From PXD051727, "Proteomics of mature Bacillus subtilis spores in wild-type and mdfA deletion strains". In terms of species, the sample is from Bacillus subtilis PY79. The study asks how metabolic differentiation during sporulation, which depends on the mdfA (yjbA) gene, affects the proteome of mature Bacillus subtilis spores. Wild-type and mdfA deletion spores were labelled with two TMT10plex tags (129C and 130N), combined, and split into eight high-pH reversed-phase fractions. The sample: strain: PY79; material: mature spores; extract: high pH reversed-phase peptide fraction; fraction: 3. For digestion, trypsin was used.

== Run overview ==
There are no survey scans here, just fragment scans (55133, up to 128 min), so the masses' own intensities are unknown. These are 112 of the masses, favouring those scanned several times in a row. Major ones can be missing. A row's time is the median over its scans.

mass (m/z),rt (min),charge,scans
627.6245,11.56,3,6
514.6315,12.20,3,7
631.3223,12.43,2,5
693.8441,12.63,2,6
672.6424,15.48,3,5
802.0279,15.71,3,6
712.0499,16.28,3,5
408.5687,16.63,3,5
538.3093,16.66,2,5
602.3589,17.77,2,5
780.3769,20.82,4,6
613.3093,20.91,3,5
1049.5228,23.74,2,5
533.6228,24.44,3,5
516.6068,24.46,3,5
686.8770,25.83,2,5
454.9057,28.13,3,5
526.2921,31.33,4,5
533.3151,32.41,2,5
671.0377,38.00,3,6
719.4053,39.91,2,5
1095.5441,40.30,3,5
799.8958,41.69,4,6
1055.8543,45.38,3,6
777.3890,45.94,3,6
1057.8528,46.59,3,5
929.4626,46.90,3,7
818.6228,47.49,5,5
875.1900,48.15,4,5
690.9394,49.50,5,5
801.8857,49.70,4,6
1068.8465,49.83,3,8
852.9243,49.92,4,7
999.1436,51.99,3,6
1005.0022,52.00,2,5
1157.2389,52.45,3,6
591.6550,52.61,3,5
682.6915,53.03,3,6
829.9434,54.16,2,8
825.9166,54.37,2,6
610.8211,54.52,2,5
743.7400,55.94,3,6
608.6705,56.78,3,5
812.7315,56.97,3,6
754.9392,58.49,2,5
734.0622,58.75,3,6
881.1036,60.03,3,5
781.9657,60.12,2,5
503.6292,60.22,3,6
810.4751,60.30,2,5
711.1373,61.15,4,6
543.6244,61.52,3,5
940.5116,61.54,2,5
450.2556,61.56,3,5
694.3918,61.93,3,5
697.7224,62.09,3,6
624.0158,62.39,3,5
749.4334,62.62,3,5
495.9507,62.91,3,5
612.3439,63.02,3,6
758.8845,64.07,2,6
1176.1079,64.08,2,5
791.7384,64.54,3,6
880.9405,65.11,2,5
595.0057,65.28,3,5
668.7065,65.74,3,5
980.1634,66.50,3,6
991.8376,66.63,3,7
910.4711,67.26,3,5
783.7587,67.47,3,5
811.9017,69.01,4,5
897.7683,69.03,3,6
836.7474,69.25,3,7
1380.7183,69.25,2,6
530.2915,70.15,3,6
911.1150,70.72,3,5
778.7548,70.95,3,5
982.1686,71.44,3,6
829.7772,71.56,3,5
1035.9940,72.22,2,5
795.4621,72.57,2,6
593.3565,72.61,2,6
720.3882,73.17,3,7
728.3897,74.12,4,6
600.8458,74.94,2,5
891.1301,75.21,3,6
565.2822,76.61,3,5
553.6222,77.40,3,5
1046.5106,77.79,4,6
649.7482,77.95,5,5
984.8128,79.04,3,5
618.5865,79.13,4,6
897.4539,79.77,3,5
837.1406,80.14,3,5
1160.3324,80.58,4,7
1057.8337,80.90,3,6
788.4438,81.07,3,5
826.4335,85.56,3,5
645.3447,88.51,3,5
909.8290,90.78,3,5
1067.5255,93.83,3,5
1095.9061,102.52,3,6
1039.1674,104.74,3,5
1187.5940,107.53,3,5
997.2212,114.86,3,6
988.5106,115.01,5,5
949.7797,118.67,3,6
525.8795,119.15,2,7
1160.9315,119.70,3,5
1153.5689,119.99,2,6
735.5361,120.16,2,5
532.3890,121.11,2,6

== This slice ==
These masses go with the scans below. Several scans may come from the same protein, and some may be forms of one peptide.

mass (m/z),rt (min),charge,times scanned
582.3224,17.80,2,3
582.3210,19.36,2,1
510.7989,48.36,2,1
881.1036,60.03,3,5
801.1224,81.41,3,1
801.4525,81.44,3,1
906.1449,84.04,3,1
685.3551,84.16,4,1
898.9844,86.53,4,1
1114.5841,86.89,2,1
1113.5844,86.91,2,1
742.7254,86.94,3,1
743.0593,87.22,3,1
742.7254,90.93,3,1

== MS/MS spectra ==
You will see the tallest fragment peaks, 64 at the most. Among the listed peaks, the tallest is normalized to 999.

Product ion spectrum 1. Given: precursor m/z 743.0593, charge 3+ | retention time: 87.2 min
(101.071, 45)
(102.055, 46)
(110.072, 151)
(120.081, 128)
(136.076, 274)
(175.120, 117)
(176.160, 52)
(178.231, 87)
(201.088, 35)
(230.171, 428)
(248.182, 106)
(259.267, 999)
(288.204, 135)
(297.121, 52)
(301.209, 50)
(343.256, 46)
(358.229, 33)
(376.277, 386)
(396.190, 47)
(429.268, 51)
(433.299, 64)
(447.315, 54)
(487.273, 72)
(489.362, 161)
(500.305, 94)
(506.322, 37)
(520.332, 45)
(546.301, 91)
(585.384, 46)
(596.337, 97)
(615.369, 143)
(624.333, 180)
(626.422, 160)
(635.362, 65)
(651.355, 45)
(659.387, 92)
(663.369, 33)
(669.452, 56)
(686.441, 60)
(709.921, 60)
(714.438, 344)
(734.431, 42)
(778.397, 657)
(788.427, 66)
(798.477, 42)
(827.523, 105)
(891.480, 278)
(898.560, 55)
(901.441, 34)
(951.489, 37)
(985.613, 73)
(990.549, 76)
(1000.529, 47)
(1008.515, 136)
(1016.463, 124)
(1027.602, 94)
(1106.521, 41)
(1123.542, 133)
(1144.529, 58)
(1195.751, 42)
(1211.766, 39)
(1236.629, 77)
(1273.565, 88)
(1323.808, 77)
Peptide: [TMT6plex]-AQAYDLVLN[Deamidated]GYELGGGSIR as its M+1 isotope (strong, 90%)
Protein: Aspartate--tRNA(Asp/Asn) ligase (aspS, O32038)
Annotation: b5 at 778.40 | intact tag at 230.17 | b6 at 891.48 | immonium Y at 136.08 | y10 at 1008.52 | y2 at 288.20 | y11 at 1123.54 | y1 at 175.12 | b3 at 500.31 | y7 at 659.39 | y6 at 546.30 | y12 at 1236.63 | b7 at 990.55 | y8 at 788.43 | b2 at 429.27 | b1 at 301.21 | immonium E at 102.06 | immonium Q at 101.07 | y11-NH3 at 1106.52 | y9 at 951.49 | b4 at 663.37

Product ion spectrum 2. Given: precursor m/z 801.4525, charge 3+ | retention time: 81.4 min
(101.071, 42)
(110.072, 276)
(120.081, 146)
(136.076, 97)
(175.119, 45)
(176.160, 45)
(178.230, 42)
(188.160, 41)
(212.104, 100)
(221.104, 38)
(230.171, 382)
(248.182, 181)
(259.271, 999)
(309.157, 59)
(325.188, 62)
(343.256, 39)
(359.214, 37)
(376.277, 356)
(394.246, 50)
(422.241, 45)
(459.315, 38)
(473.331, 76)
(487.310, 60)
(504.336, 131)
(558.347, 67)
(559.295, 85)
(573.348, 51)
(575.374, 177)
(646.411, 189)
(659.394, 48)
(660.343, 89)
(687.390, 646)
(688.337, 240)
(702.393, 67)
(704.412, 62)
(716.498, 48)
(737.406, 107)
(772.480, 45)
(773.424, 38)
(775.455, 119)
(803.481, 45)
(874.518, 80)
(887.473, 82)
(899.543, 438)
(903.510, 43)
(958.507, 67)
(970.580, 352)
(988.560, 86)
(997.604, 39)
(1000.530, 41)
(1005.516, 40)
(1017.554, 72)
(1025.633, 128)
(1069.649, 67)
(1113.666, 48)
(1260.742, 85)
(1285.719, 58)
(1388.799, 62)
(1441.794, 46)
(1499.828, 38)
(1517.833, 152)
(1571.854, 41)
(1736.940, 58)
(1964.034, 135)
Peptide: [TMT6plex]-LSGAEIVAVTDVNQEAAQK[TMT6plex] as its M+1 isotope (very strong, 99%)
Protein: Inositol 2-dehydrogenase/D-chiro-inositol 3-dehydrogenase (iolG, P26935)
Annotation: b5 at 687.39 | b7 at 899.54 | intact tag at 230.17 | y1 at 376.28 | b8 at 970.58 | y4 at 646.41 | y3 at 575.37 | y2 at 504.34 | y5 at 775.46 | y7 at 1017.55 | b9 at 1069.65 | b4 at 558.35 | b3 at 487.31 | b11 at 1285.72 | a5 at 659.39 | y6 at 903.51 | immonium Q at 101.07 | y7-NH3 at 1000.53 | b1 at 343.26 | a3 at 459.32

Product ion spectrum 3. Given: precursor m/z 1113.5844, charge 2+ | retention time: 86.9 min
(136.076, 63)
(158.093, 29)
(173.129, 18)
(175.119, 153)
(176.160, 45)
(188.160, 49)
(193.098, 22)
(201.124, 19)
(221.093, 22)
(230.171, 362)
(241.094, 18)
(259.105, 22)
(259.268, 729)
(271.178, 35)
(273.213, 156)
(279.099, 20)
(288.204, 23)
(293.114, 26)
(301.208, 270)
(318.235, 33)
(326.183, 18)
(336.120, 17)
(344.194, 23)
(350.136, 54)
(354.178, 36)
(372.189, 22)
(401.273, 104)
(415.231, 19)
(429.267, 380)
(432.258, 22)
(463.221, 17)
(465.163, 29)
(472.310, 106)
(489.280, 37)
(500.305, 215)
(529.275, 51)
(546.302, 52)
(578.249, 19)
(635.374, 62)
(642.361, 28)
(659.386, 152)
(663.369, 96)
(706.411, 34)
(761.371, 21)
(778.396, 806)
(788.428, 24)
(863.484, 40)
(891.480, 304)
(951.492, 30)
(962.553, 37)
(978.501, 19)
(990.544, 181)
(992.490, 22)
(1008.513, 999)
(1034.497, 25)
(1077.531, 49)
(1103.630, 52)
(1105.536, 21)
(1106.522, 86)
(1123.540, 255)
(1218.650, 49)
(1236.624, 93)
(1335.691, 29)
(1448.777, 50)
Peptide: [TMT6plex]-AQAYDLVLN[Deamidated]GYELGGGSIR (very strong, 99%)
Protein: Aspartate--tRNA(Asp/Asn) ligase (aspS, O32038)
Annotation: y10 at 1008.51 | b5 at 778.40 | b2 at 429.27 | intact tag at 230.17 | b6 at 891.48 | b1 at 301.21 | y11 at 1123.54 | b3 at 500.31 | b7 at 990.54 | a1 at 273.21 | y1 at 175.12 | y7 at 659.39 | a3 at 472.31 | a2 at 401.27 | b4 at 663.37 | y12 at 1236.62 | y11-NH3 at 1106.52 | immonium Y at 136.08 | a4 at 635.37 | internal AYD at 350.14 | y6 at 546.30 | b8 at 1103.63 | y6-NH3 at 529.28 | y14 at 1448.78 | b9 at 1218.65 | a6 at 863.48 | a7 at 962.55 | y5 at 489.28 | y2-NH3 at 271.18 | y9 at 951.49 | y13 at 1335.69 | y1-NH3 at 158.09 | internal N[Deamidated]GYE at 465.16 | y7-NH3 at 642.36 | internal YE at 293.11 | y8 at 788.43 | y2 at 288.20 | internal GY at 221.09 | internal GY-CO at 193.10 | y4 at 432.26 | internal GGGS at 259.11 | y11-H2O at 1105.54 | b5-NH3 at 761.37 | internal YD at 279.10 | internal SI at 201.12 | y4-NH3 at 415.23 | internal SI-CO at 173.13 | internal AYDL at 463.22 | internal N[Deamidated]GY at 336.12

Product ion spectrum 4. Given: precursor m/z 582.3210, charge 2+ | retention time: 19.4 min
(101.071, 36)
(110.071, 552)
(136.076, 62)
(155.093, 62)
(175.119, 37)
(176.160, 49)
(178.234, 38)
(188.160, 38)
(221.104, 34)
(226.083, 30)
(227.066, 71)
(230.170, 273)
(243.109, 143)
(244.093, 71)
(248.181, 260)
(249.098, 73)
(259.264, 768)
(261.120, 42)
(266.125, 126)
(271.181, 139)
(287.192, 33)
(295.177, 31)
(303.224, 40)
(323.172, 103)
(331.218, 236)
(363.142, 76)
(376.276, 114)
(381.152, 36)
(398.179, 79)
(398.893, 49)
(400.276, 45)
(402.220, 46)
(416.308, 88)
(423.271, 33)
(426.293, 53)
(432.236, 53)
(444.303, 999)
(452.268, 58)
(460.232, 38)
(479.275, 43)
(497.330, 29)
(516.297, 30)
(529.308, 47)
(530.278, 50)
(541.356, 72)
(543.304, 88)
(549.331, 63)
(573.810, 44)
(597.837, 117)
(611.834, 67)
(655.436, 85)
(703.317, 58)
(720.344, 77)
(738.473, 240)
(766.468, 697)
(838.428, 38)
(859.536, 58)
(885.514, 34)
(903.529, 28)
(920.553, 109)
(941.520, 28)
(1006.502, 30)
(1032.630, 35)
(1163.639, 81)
Peptide: [TMT6plex]-TLPPQHQN (very strong, 99%)
Protein: Uncharacterized oxidoreductase YhxC (yhxC, P40397)
Annotation: b2 at 444.30 | b5 at 766.47 | immonium H at 110.07 | intact tag at 230.17 | a5 at 738.47 | b1 at 331.22 | y2-H2O at 243.11 | internal QH at 266.13 | internal PPQ at 323.17 | a2 at 416.31 | precursor at 1163.64 | y3 at 398.18 | y6 at 720.34 | b3 at 541.36 | y2-NH3 at 244.09 | b6^2 at 452.27 | y6-NH3 at 703.32 | b2-H2O at 426.29 | precursor-NH3^2 at 573.81 | y2 at 261.12 | a1 at 303.22 | internal PPQH at 460.23 | y3-NH3 at 381.15 | immonium Q at 101.07 | b6-H2O at 885.51 | b7^2 at 516.30 | b6 at 903.53

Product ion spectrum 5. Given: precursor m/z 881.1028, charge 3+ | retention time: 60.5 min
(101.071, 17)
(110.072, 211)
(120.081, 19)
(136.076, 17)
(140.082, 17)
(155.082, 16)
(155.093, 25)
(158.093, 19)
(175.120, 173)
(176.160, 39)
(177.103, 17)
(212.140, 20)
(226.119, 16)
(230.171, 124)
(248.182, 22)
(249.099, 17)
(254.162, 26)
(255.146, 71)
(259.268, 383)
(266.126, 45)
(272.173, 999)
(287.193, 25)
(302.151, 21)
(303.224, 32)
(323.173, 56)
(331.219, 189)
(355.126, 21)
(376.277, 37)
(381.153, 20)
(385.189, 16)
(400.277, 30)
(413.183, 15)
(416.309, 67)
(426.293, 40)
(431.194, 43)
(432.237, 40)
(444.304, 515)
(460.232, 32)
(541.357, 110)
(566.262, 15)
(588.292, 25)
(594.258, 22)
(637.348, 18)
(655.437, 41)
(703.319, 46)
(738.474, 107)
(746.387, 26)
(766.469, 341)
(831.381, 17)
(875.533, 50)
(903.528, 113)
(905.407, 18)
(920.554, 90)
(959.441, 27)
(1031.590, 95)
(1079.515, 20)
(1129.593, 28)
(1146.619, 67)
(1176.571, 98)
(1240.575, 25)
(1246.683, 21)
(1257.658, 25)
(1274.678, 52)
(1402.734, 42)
Against scan 4, this peptide measures about 1477.66 Da heavier. Recurring here: scan 4's b1, b2, b3, b5 and b6.
Peptide: [TMT6plex]-TLPPQHQNQQPGFEYLM[Oxidation]DPR (strong, 95%)
Protein: Uncharacterized oxidoreductase YhxC (yhxC, P40397)
Annotation: y2 at 272.17 | b2 at 444.30 | b5 at 766.47 | immonium H at 110.07 | b1 at 331.22 | y1 at 175.12 | intact tag at 230.17 | b6 at 903.53 | b3 at 541.36 | a5 at 738.47 | b18-H2O^2 at 1176.57 | b7 at 1031.59 | y2-NH3 at 255.15 | a2 at 416.31 | internal PPQ at 323.17 | a6 at 875.53 | internal QH at 266.13 | internal PGFE at 431.19 | b2-H2O at 426.29 | internal PPQH at 460.23 | a1 at 303.22 | y2-H2O at 254.16 | y6-CH4SO at 746.39 | y10 at 1240.58 | internal PPQHQ at 588.29 | internal PGFEY at 594.26 | internal PGF at 302.15 | y9-CH4SO at 1079.52 | immonium F at 120.08 | y1-NH3 at 158.09 | b9^2 at 637.35 | immonium Q at 101.07 | immonium Y at 136.08 | internal PQ at 226.12 | internal PG at 155.08

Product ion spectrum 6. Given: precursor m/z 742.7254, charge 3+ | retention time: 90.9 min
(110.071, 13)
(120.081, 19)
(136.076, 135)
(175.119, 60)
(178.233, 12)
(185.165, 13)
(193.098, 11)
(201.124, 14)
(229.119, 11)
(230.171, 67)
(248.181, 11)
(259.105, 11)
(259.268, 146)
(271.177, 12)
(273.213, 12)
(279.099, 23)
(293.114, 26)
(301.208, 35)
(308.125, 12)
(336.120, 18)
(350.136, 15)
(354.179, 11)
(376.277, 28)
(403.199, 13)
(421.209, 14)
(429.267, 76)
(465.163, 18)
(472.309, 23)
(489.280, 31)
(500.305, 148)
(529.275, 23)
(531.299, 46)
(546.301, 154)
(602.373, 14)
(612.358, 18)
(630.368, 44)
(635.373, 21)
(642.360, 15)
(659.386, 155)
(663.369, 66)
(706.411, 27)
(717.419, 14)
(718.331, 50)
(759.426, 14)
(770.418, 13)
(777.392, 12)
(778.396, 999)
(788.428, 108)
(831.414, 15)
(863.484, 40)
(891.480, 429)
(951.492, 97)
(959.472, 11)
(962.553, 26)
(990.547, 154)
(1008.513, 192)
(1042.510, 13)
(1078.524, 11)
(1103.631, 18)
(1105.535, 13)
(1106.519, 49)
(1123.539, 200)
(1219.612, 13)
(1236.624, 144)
Same neutral mass as scan 3, in a different charge state, but 4 min later. The peaks in common include scan 3's y5, y6, y7, y8, y9, y10, y11 and y12.
Peptide: [TMT6plex]-AQAYDLVLN[Deamidated]GYELGGGSIR (very strong, 99%)
Protein: Aspartate--tRNA(Asp/Asn) ligase (aspS, O32038)
Annotation: b5 at 778.40 | b6 at 891.48 | y11 at 1123.54 | y10 at 1008.51 | y7 at 659.39 | b7 at 990.55 | y6 at 546.30 | b3 at 500.31 | y12 at 1236.62 | immonium Y at 136.08 | y8 at 788.43 | y9 at 951.49 | b2 at 429.27 | intact tag at 230.17 | b4 at 663.37 | y1 at 175.12 | y11-NH3 at 1106.52 | a6 at 863.48 | b1 at 301.21 | y5 at 489.28 | internal YE at 293.11 | a7 at 962.55 | a3 at 472.31 | internal YD at 279.10 | y6-NH3 at 529.28 | a4 at 635.37 | internal N[Deamidated]GYE at 465.16 | internal N[Deamidated]GY at 336.12 | b8 at 1103.63 | y7-NH3 at 642.36 | internal AYD at 350.14 | internal SI at 201.12 | y8-H2O at 770.42 | y11-H2O at 1105.54 | a1 at 273.21 | y2-NH3 at 271.18 | internal GGGS at 259.11 | internal DL at 229.12

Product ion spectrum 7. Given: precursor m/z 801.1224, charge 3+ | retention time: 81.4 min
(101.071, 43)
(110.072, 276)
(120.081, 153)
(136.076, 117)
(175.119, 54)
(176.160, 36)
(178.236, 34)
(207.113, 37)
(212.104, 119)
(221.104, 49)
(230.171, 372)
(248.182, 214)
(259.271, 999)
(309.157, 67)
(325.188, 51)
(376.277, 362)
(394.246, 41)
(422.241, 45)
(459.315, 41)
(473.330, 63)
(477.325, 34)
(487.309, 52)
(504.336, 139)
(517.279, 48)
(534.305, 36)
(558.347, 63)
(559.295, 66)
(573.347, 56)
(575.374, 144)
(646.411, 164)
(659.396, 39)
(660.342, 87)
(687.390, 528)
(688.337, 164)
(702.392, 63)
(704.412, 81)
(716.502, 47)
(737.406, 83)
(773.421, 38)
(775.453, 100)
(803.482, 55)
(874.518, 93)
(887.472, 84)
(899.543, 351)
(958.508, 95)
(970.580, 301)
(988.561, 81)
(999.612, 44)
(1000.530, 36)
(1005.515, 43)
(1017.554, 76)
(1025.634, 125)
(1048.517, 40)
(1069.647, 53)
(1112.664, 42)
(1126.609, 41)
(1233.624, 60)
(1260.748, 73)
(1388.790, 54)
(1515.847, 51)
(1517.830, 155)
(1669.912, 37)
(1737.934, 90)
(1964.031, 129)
Peptide: [TMT6plex]-LSGAEIVAVTDVNQEAAQK[TMT6plex] (strong, 90%)
Protein: Inositol 2-dehydrogenase/D-chiro-inositol 3-dehydrogenase (iolG, P26935)
Annotation: b5 at 687.39 | intact tag at 230.17 | y1 at 376.28 | b7 at 899.54 | b8 at 970.58 | y4 at 646.41 | y3 at 575.37 | y2 at 504.34 | y5 at 775.45 | b15-H2O at 1737.93 | y7 at 1017.55 | b4 at 558.35 | b9 at 1069.65 | b3 at 487.31 | immonium Q at 101.07 | a3 at 459.32 | a5 at 659.40 | y7-NH3 at 1000.53

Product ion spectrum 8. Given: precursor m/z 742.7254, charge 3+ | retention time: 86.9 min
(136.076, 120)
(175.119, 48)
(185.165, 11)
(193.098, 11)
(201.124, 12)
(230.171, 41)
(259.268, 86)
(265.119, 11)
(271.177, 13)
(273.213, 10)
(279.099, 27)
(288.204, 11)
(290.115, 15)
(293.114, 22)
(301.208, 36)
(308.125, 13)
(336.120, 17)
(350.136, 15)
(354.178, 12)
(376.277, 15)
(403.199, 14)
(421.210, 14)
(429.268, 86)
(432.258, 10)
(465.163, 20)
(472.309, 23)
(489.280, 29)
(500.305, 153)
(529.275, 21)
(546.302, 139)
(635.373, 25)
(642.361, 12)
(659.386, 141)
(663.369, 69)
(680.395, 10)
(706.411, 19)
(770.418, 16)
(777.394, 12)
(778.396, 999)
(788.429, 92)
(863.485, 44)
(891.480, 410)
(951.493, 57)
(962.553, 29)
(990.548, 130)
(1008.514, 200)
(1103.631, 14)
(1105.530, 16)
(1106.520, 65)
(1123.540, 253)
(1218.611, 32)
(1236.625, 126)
The same precursor as scan 6, but 4 min earlier. Shared peaks include scan 6's y5, y6, y7, y8, y9, y10, y11 and y12.
Peptide: [TMT6plex]-AQAYDLVLN[Deamidated]GYELGGGSIR (very strong, 99%)
Protein: Aspartate--tRNA(Asp/Asn) ligase (aspS, O32038)
Annotation: b5 at 778.40 | b6 at 891.48 | y11 at 1123.54 | y10 at 1008.51 | b3 at 500.31 | y7 at 659.39 | y6 at 546.30 | b7 at 990.55 | y12 at 1236.63 | immonium Y at 136.08 | y8 at 788.43 | b2 at 429.27 | b4 at 663.37 | y11-NH3 at 1106.52 | y9 at 951.49 | y1 at 175.12 | a6 at 863.49 | intact tag at 230.17 | b1 at 301.21 | y12-H2O at 1218.61 | y5 at 489.28 | a7 at 962.55 | internal YD at 279.10 | a4 at 635.37 | a3 at 472.31 | internal YE at 293.11 | y6-NH3 at 529.28 | internal N[Deamidated]GYE at 465.16 | internal N[Deamidated]GY at 336.12 | y11-H2O at 1105.53 | y8-H2O at 770.42 | internal AYD at 350.14 | b8 at 1103.63 | y2-NH3 at 271.18 | internal SI at 201.12 | y7-NH3 at 642.36 | internal YE-CO at 265.12 | y2 at 288.20 | y4 at 432.26 | a1 at 273.21

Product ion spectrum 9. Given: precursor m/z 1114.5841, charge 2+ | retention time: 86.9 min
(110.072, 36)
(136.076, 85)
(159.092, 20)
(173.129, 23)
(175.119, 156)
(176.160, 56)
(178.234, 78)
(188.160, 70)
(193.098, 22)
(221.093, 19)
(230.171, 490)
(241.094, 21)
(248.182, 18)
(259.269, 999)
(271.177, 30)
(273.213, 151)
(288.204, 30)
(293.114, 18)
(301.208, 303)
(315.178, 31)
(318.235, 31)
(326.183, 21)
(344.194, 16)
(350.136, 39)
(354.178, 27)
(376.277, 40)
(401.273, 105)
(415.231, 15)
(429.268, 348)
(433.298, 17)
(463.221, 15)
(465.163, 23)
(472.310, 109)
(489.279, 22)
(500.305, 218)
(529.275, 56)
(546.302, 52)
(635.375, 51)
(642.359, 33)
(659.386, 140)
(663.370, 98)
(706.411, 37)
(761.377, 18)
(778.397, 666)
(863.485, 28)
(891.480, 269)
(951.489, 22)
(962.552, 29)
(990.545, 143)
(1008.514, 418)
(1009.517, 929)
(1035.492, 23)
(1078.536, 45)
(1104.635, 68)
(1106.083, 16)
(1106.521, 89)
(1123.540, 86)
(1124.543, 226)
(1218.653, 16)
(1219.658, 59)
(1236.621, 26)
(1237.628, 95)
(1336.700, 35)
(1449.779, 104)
Peptide: [TMT6plex]-AQAYDLVLN[Deamidated]GYELGGGSIR as its M+2 isotope (strong, 90%)
Protein: Aspartate--tRNA(Asp/Asn) ligase (aspS, O32038)
Annotation: y10+i at 1009.52 | b5 at 778.40 | intact tag at 230.17 | y10 at 1008.51 | b2 at 429.27 | b1 at 301.21 | b6 at 891.48 | y11+i at 1124.54 | b3 at 500.31 | y1 at 175.12 | a1 at 273.21 | b7 at 990.55 | y7 at 659.39 | a3 at 472.31 | a2 at 401.27 | b4 at 663.37 | y12+i at 1237.63 | y11-NH3 at 1106.52 | y11 at 1123.54 | immonium Y at 136.08 | b9+i at 1219.66 | y6-NH3 at 529.28 | y6 at 546.30 | a4 at 635.38 | internal AYD at 350.14 | y7-NH3 at 642.36 | y2-NH3 at 271.18 | y2 at 288.20 | a7 at 962.55 | a6 at 863.49 | y12 at 1236.62 | internal N[Deamidated]GYE at 465.16 | internal GY-CO at 193.10 | y9 at 951.49 | y5 at 489.28 | internal GY at 221.09 | internal YE at 293.11 | b9 at 1218.65 | internal AYDL at 463.22 | y4-NH3 at 415.23

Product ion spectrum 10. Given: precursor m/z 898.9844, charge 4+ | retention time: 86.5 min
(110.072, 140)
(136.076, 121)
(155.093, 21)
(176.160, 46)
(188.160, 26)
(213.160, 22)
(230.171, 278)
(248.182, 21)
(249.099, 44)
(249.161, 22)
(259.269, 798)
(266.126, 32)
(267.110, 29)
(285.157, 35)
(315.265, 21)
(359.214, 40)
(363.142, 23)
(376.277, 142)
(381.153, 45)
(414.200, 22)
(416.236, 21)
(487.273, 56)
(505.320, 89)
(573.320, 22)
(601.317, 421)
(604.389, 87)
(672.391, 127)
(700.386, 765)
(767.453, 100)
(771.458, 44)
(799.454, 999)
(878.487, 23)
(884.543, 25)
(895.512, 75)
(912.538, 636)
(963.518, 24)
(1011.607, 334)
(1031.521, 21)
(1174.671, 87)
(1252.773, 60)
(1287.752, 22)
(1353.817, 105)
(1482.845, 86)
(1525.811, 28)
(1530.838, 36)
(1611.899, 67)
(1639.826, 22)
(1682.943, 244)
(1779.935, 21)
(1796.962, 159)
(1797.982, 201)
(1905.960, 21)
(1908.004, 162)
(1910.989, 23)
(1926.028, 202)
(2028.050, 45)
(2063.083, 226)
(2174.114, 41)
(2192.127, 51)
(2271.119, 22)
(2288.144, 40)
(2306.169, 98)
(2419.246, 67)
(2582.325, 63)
Peptide: [TMT6plex]-EGANVVIVYLNEHQDAEETK[TMT6plex]QYVEK[TMT6plex] (very strong, 99%)
Protein: Uncharacterized oxidoreductase YhxC (yhxC, P40397)
Annotation: b6 at 799.45 | b5 at 700.39 | b7 at 912.54 | b4 at 601.32 | b8 at 1011.61 | intact tag at 230.17 | y10 at 1682.94 | y13 at 2063.08 | y12 at 1926.03 | y11 at 1797.98 | y12-H2O at 1908.00 | precursor^2 at 1796.96 | y1 at 376.28 | immonium H at 110.07 | a5 at 672.39 | immonium Y at 136.08 | y7 at 1353.82 | y4 at 767.45 | y15 at 2306.17 | y2 at 505.32 | y3 at 604.39 | b9 at 1174.67 | y5 at 895.51 | y16 at 2419.25 | y9 at 1611.90 | y17 at 2582.33 | y6 at 1252.77 | b3 at 487.27 | y14 at 2192.13 | internal NEH at 381.15 | internal EH-H2O at 249.10 | a6 at 771.46 | y14-H2O at 2174.11 | b1 at 359.21 | b12 at 1530.84 | internal ANV at 285.16 | internal HQ at 266.13 | internal EH at 267.11 | a7 at 884.54 | y12^2 at 963.52 | internal NEH-H2O at 363.14 | y5-NH3 at 878.49 | b15 at 1910.99 | a4 at 573.32 | b10 at 1287.75 | internal VI at 213.16 | b2 at 416.24

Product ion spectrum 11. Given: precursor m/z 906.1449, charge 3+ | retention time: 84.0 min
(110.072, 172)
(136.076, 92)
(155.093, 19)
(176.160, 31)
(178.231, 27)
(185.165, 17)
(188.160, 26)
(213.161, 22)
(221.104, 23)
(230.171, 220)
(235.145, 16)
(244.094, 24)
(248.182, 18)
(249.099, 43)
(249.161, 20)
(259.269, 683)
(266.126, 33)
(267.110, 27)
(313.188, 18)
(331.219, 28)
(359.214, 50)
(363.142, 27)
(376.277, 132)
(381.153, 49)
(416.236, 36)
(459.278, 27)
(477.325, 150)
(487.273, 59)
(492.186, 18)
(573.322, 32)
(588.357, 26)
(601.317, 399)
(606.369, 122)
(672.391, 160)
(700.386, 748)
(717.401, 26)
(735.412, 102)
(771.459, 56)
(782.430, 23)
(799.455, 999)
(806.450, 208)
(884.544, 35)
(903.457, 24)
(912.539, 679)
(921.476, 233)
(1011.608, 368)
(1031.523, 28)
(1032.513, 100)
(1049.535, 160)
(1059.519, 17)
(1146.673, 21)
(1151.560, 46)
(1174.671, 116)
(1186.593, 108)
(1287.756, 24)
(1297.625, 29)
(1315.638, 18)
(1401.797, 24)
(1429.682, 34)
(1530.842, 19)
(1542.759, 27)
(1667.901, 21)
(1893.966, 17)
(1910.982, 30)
Against scan 10, this peptide measures about 876.50 Da lighter. Shared peaks include scan 10's b6, b7, b8, b9, b10, b12, b15 and y1. Moved by the same mass: scan 10's y7 to 477.33 (y2 here), y9 to 735.41 (y4 here), y10 to 806.45 (y5 here), y11 to 921.48 (y6 here), y12 to 1049.54 (y7 here).
Peptide: [TMT6plex]-EGANVVIVYLNEHQDAEETK[TMT6plex] (very strong, 99%)
Protein: Uncharacterized oxidoreductase YhxC (yhxC, P40397)
Annotation: b6 at 799.46 | b5 at 700.39 | b7 at 912.54 | b4 at 601.32 | b8 at 1011.61 | y6 at 921.48 | intact tag at 230.17 | y5 at 806.45 | immonium H at 110.07 | y7 at 1049.54 | a5 at 672.39 | y2 at 477.33 | y1 at 376.28 | y3 at 606.37 | b9 at 1174.67 | y8 at 1186.59 | y4 at 735.41 | y7-NH3 at 1032.51 | immonium Y at 136.08 | b3 at 487.27 | a6 at 771.46 | b1 at 359.21 | internal NEH at 381.15 | internal EH-H2O at 249.10 | b2 at 416.24 | a7 at 884.54 | y10 at 1429.68 | internal HQ at 266.13 | a4 at 573.32 | b15 at 1910.98 | y9-H2O at 1297.63 | y7-H2O at 1031.52 | a1 at 331.22 | y11 at 1542.76 | internal NEH-H2O at 363.14 | a3 at 459.28 | internal EH at 267.11 | y4-H2O at 717.40 | y3-H2O at 588.36 | internal NE at 244.09 | b10 at 1287.76 | b11 at 1401.80 | b6-NH3 at 782.43 | internal VI at 213.16 | a9 at 1146.67 | b13 at 1667.90 | b12 at 1530.84 | y9 at 1315.64 | internal NVV at 313.19 | b15-NH3 at 1893.97 | internal VI-CO at 185.17

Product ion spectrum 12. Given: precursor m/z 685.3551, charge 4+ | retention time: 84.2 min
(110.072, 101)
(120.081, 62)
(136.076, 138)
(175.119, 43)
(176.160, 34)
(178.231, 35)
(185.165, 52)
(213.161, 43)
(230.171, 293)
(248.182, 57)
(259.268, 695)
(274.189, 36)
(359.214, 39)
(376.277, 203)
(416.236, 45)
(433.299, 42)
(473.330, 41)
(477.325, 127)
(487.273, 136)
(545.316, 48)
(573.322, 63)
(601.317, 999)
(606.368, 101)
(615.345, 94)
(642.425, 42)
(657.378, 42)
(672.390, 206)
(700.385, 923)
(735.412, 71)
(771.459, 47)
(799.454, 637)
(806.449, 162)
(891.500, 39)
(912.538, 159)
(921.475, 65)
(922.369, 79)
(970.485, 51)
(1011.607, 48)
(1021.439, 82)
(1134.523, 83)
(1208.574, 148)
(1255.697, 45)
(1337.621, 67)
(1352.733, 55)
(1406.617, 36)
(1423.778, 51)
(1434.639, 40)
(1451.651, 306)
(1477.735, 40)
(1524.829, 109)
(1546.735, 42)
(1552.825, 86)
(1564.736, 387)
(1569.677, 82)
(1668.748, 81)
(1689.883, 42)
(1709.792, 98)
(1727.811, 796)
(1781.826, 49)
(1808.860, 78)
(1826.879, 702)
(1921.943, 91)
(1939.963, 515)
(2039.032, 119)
Compared with scan 11, the neutral mass is about 21.98 Da heavier. The peaks in common include that scan's b7, b8, y1, y2, y3, y4, y5 and y6. Moved by the same mass: that scan's b12 to 1552.83, b13 to 1689.88, y9 to 1337.62, y10 to 1451.65, y11 to 1564.74.
Peptide: [TMT6plex]-EGANVVIVYLNEHQDAEETK[TMT6plex] with a sodium ion in place of a proton (+21.982 Da); the site is not settled (strong, 90%)
Protein: Uncharacterized oxidoreductase YhxC (yhxC, P40397)
Annotation: b4 at 601.32 | b5 at 700.39 | y12 at 1727.81 | y13 at 1826.88 | b6 at 799.45 | y14 at 1939.96 | y11 at 1564.74 | y10 at 1451.65 | intact tag at 230.17 | a5 at 672.39 | y1 at 376.28 | y5 at 806.45 | b7 at 912.54 | immonium Y at 136.08 | b3 at 487.27 | y2 at 477.33 | y15 at 2039.03 | a12 at 1524.83 | immonium H at 110.07 | y3 at 606.37 | y12-H2O at 1709.79 | y14-H2O at 1921.94 | b12 at 1552.83 | y13-H2O at 1808.86 | y4 at 735.41 | y9 at 1337.62 | y6 at 921.48 | a4 at 573.32 | internal VI-CO at 185.17 | y14^2 at 970.49 | b8 at 1011.61 | a6 at 771.46 | b2 at 416.24 | internal VI at 213.16 | b13 at 1689.88 | y11-H2O at 1546.74 | y10-NH3 at 1434.64 | b1 at 359.21

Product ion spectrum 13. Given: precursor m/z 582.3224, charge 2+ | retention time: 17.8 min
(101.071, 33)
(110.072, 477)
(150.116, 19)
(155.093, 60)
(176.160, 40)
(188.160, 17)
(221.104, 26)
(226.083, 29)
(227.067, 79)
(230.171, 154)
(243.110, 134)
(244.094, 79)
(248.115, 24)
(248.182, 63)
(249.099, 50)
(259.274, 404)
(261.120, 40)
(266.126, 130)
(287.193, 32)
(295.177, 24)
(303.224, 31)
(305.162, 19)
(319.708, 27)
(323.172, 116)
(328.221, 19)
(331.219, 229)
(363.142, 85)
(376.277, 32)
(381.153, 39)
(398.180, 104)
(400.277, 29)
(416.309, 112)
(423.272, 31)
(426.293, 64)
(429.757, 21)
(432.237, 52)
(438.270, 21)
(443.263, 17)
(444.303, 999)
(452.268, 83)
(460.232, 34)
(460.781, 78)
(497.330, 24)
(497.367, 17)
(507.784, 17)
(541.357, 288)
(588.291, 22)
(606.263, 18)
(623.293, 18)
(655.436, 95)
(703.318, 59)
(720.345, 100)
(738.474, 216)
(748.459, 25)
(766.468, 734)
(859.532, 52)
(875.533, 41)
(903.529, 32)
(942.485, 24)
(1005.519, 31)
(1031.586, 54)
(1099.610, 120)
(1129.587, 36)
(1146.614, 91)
The same precursor as scan 4, but 2 min earlier. Shared peaks include scan 4's b2, b3, b5, b6, b6^2, y2, y3 and y6.
Peptide: [TMT6plex]-TLPPQHQN (very strong, 99%)
Protein: Uncharacterized oxidoreductase YhxC (yhxC, P40397)
Annotation: b2 at 444.30 | b5 at 766.47 | immonium H at 110.07 | b3 at 541.36 | b1 at 331.22 | a5 at 738.47 | intact tag at 230.17 | y2-H2O at 243.11 | internal QH at 266.13 | internal PPQ at 323.17 | a2 at 416.31 | y3 at 398.18 | y6 at 720.35 | b6^2 at 452.27 | y2-NH3 at 244.09 | b2-H2O at 426.29 | y6-NH3 at 703.32 | b7 at 1031.59 | a6 at 875.53 | y2 at 261.12 | y3-NH3 at 381.15 | internal PPQH at 460.23 | immonium Q at 101.07 | b6 at 903.53 | a1 at 303.22 | b5-H2O at 748.46 | internal PPQHQ at 588.29 | y5 at 623.29 | y5-NH3 at 606.26 | b7-NH3^2 at 507.78 | b6-H2O^2 at 443.26

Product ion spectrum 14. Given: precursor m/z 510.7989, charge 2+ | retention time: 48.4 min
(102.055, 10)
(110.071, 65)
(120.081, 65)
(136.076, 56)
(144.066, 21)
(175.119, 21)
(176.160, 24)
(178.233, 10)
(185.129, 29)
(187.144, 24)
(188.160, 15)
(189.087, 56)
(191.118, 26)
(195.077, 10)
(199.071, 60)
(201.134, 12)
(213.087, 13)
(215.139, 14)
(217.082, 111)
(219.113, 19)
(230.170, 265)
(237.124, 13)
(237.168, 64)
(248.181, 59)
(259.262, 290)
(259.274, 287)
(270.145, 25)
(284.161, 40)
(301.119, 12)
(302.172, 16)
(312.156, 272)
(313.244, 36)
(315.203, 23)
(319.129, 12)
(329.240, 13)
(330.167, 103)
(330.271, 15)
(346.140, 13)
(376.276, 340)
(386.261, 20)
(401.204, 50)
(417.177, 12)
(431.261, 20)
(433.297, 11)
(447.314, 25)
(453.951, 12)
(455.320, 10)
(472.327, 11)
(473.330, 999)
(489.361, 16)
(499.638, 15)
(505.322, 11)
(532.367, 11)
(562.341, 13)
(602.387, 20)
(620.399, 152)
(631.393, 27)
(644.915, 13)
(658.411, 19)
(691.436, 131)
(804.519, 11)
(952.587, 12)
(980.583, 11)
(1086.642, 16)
Peptide: DTIAFPK[TMT6plex] (very strong, 99%)
Protein: Aspartate--tRNA(Asp/Asn) ligase (aspS, O32038)
Annotation: y2 at 473.33 | y1 at 376.28 | b3-H2O at 312.16 | intact tag at 230.17 | y3 at 620.40 | y4 at 691.44 | b2 at 217.08 | b3 at 330.17 | immonium F at 120.08 | b2-H2O at 199.07 | a2 at 189.09 | b4 at 401.20 | internal IA at 185.13 | internal AF-CO at 191.12 | internal TI-CO at 187.14 | y3-H2O at 602.39 | internal AF at 219.11 | a3 at 302.17 | internal TI at 215.14 | y5 at 804.52 | y2-H2O at 455.32

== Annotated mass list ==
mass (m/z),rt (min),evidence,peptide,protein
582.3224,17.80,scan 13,[TMT6plex]-TLPPQHQN,yhxC
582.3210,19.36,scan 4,[TMT6plex]-TLPPQHQN,yhxC
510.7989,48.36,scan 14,DTIAFPK[TMT6plex],aspS
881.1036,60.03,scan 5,[TMT6plex]-TLPPQHQNQQPGFEYLM[Oxidation]DPR,yhxC
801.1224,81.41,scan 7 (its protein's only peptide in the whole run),[TMT6plex]-LSGAEIVAVTDVNQEAAQK[TMT6plex],iolG (rests on one peptide)
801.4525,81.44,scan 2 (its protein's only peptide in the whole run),[TMT6plex]-LSGAEIVAVTDVNQEAAQK[TMT6plex] as its M+1 isotope,iolG (rests on one peptide)
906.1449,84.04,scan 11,[TMT6plex]-EGANVVIVYLNEHQDAEETK[TMT6plex],yhxC
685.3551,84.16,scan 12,[TMT6plex]-EGANVVIVYLNEHQDAEETK[TMT6plex] with a sodium ion in place of a proton (+21.982 Da); the site is not settled,yhxC
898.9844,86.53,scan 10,[TMT6plex]-EGANVVIVYLNEHQDAEETK[TMT6plex]QYVEK[TMT6plex],yhxC
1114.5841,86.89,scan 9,[TMT6plex]-AQAYDLVLN[Deamidated]GYELGGGSIR as its M+2 isotope,aspS
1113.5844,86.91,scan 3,[TMT6plex]-AQAYDLVLN[Deamidated]GYELGGGSIR,aspS
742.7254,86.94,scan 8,[TMT6plex]-AQAYDLVLN[Deamidated]GYELGGGSIR,aspS
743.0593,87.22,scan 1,[TMT6plex]-AQAYDLVLN[Deamidated]GYELGGGSIR as its M+1 isotope,aspS
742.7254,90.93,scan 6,[TMT6plex]-AQAYDLVLN[Deamidated]GYELGGGSIR,aspS

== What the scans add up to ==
- Scans 1, 3, 6, 8, 9 and 14: 2 peptides of Aspartate--tRNA(Asp/Asn) ligase (aspS, O32038). These scans cover residues 474-492 and 553-559 of its 592 residues.
- Scans 4, 5, 10, 11, 12 and 13: 4 peptides of Uncharacterized oxidoreductase YhxC (yhxC, P40397). These scans cover residues 8-27 and 64-88 of its 285 residues.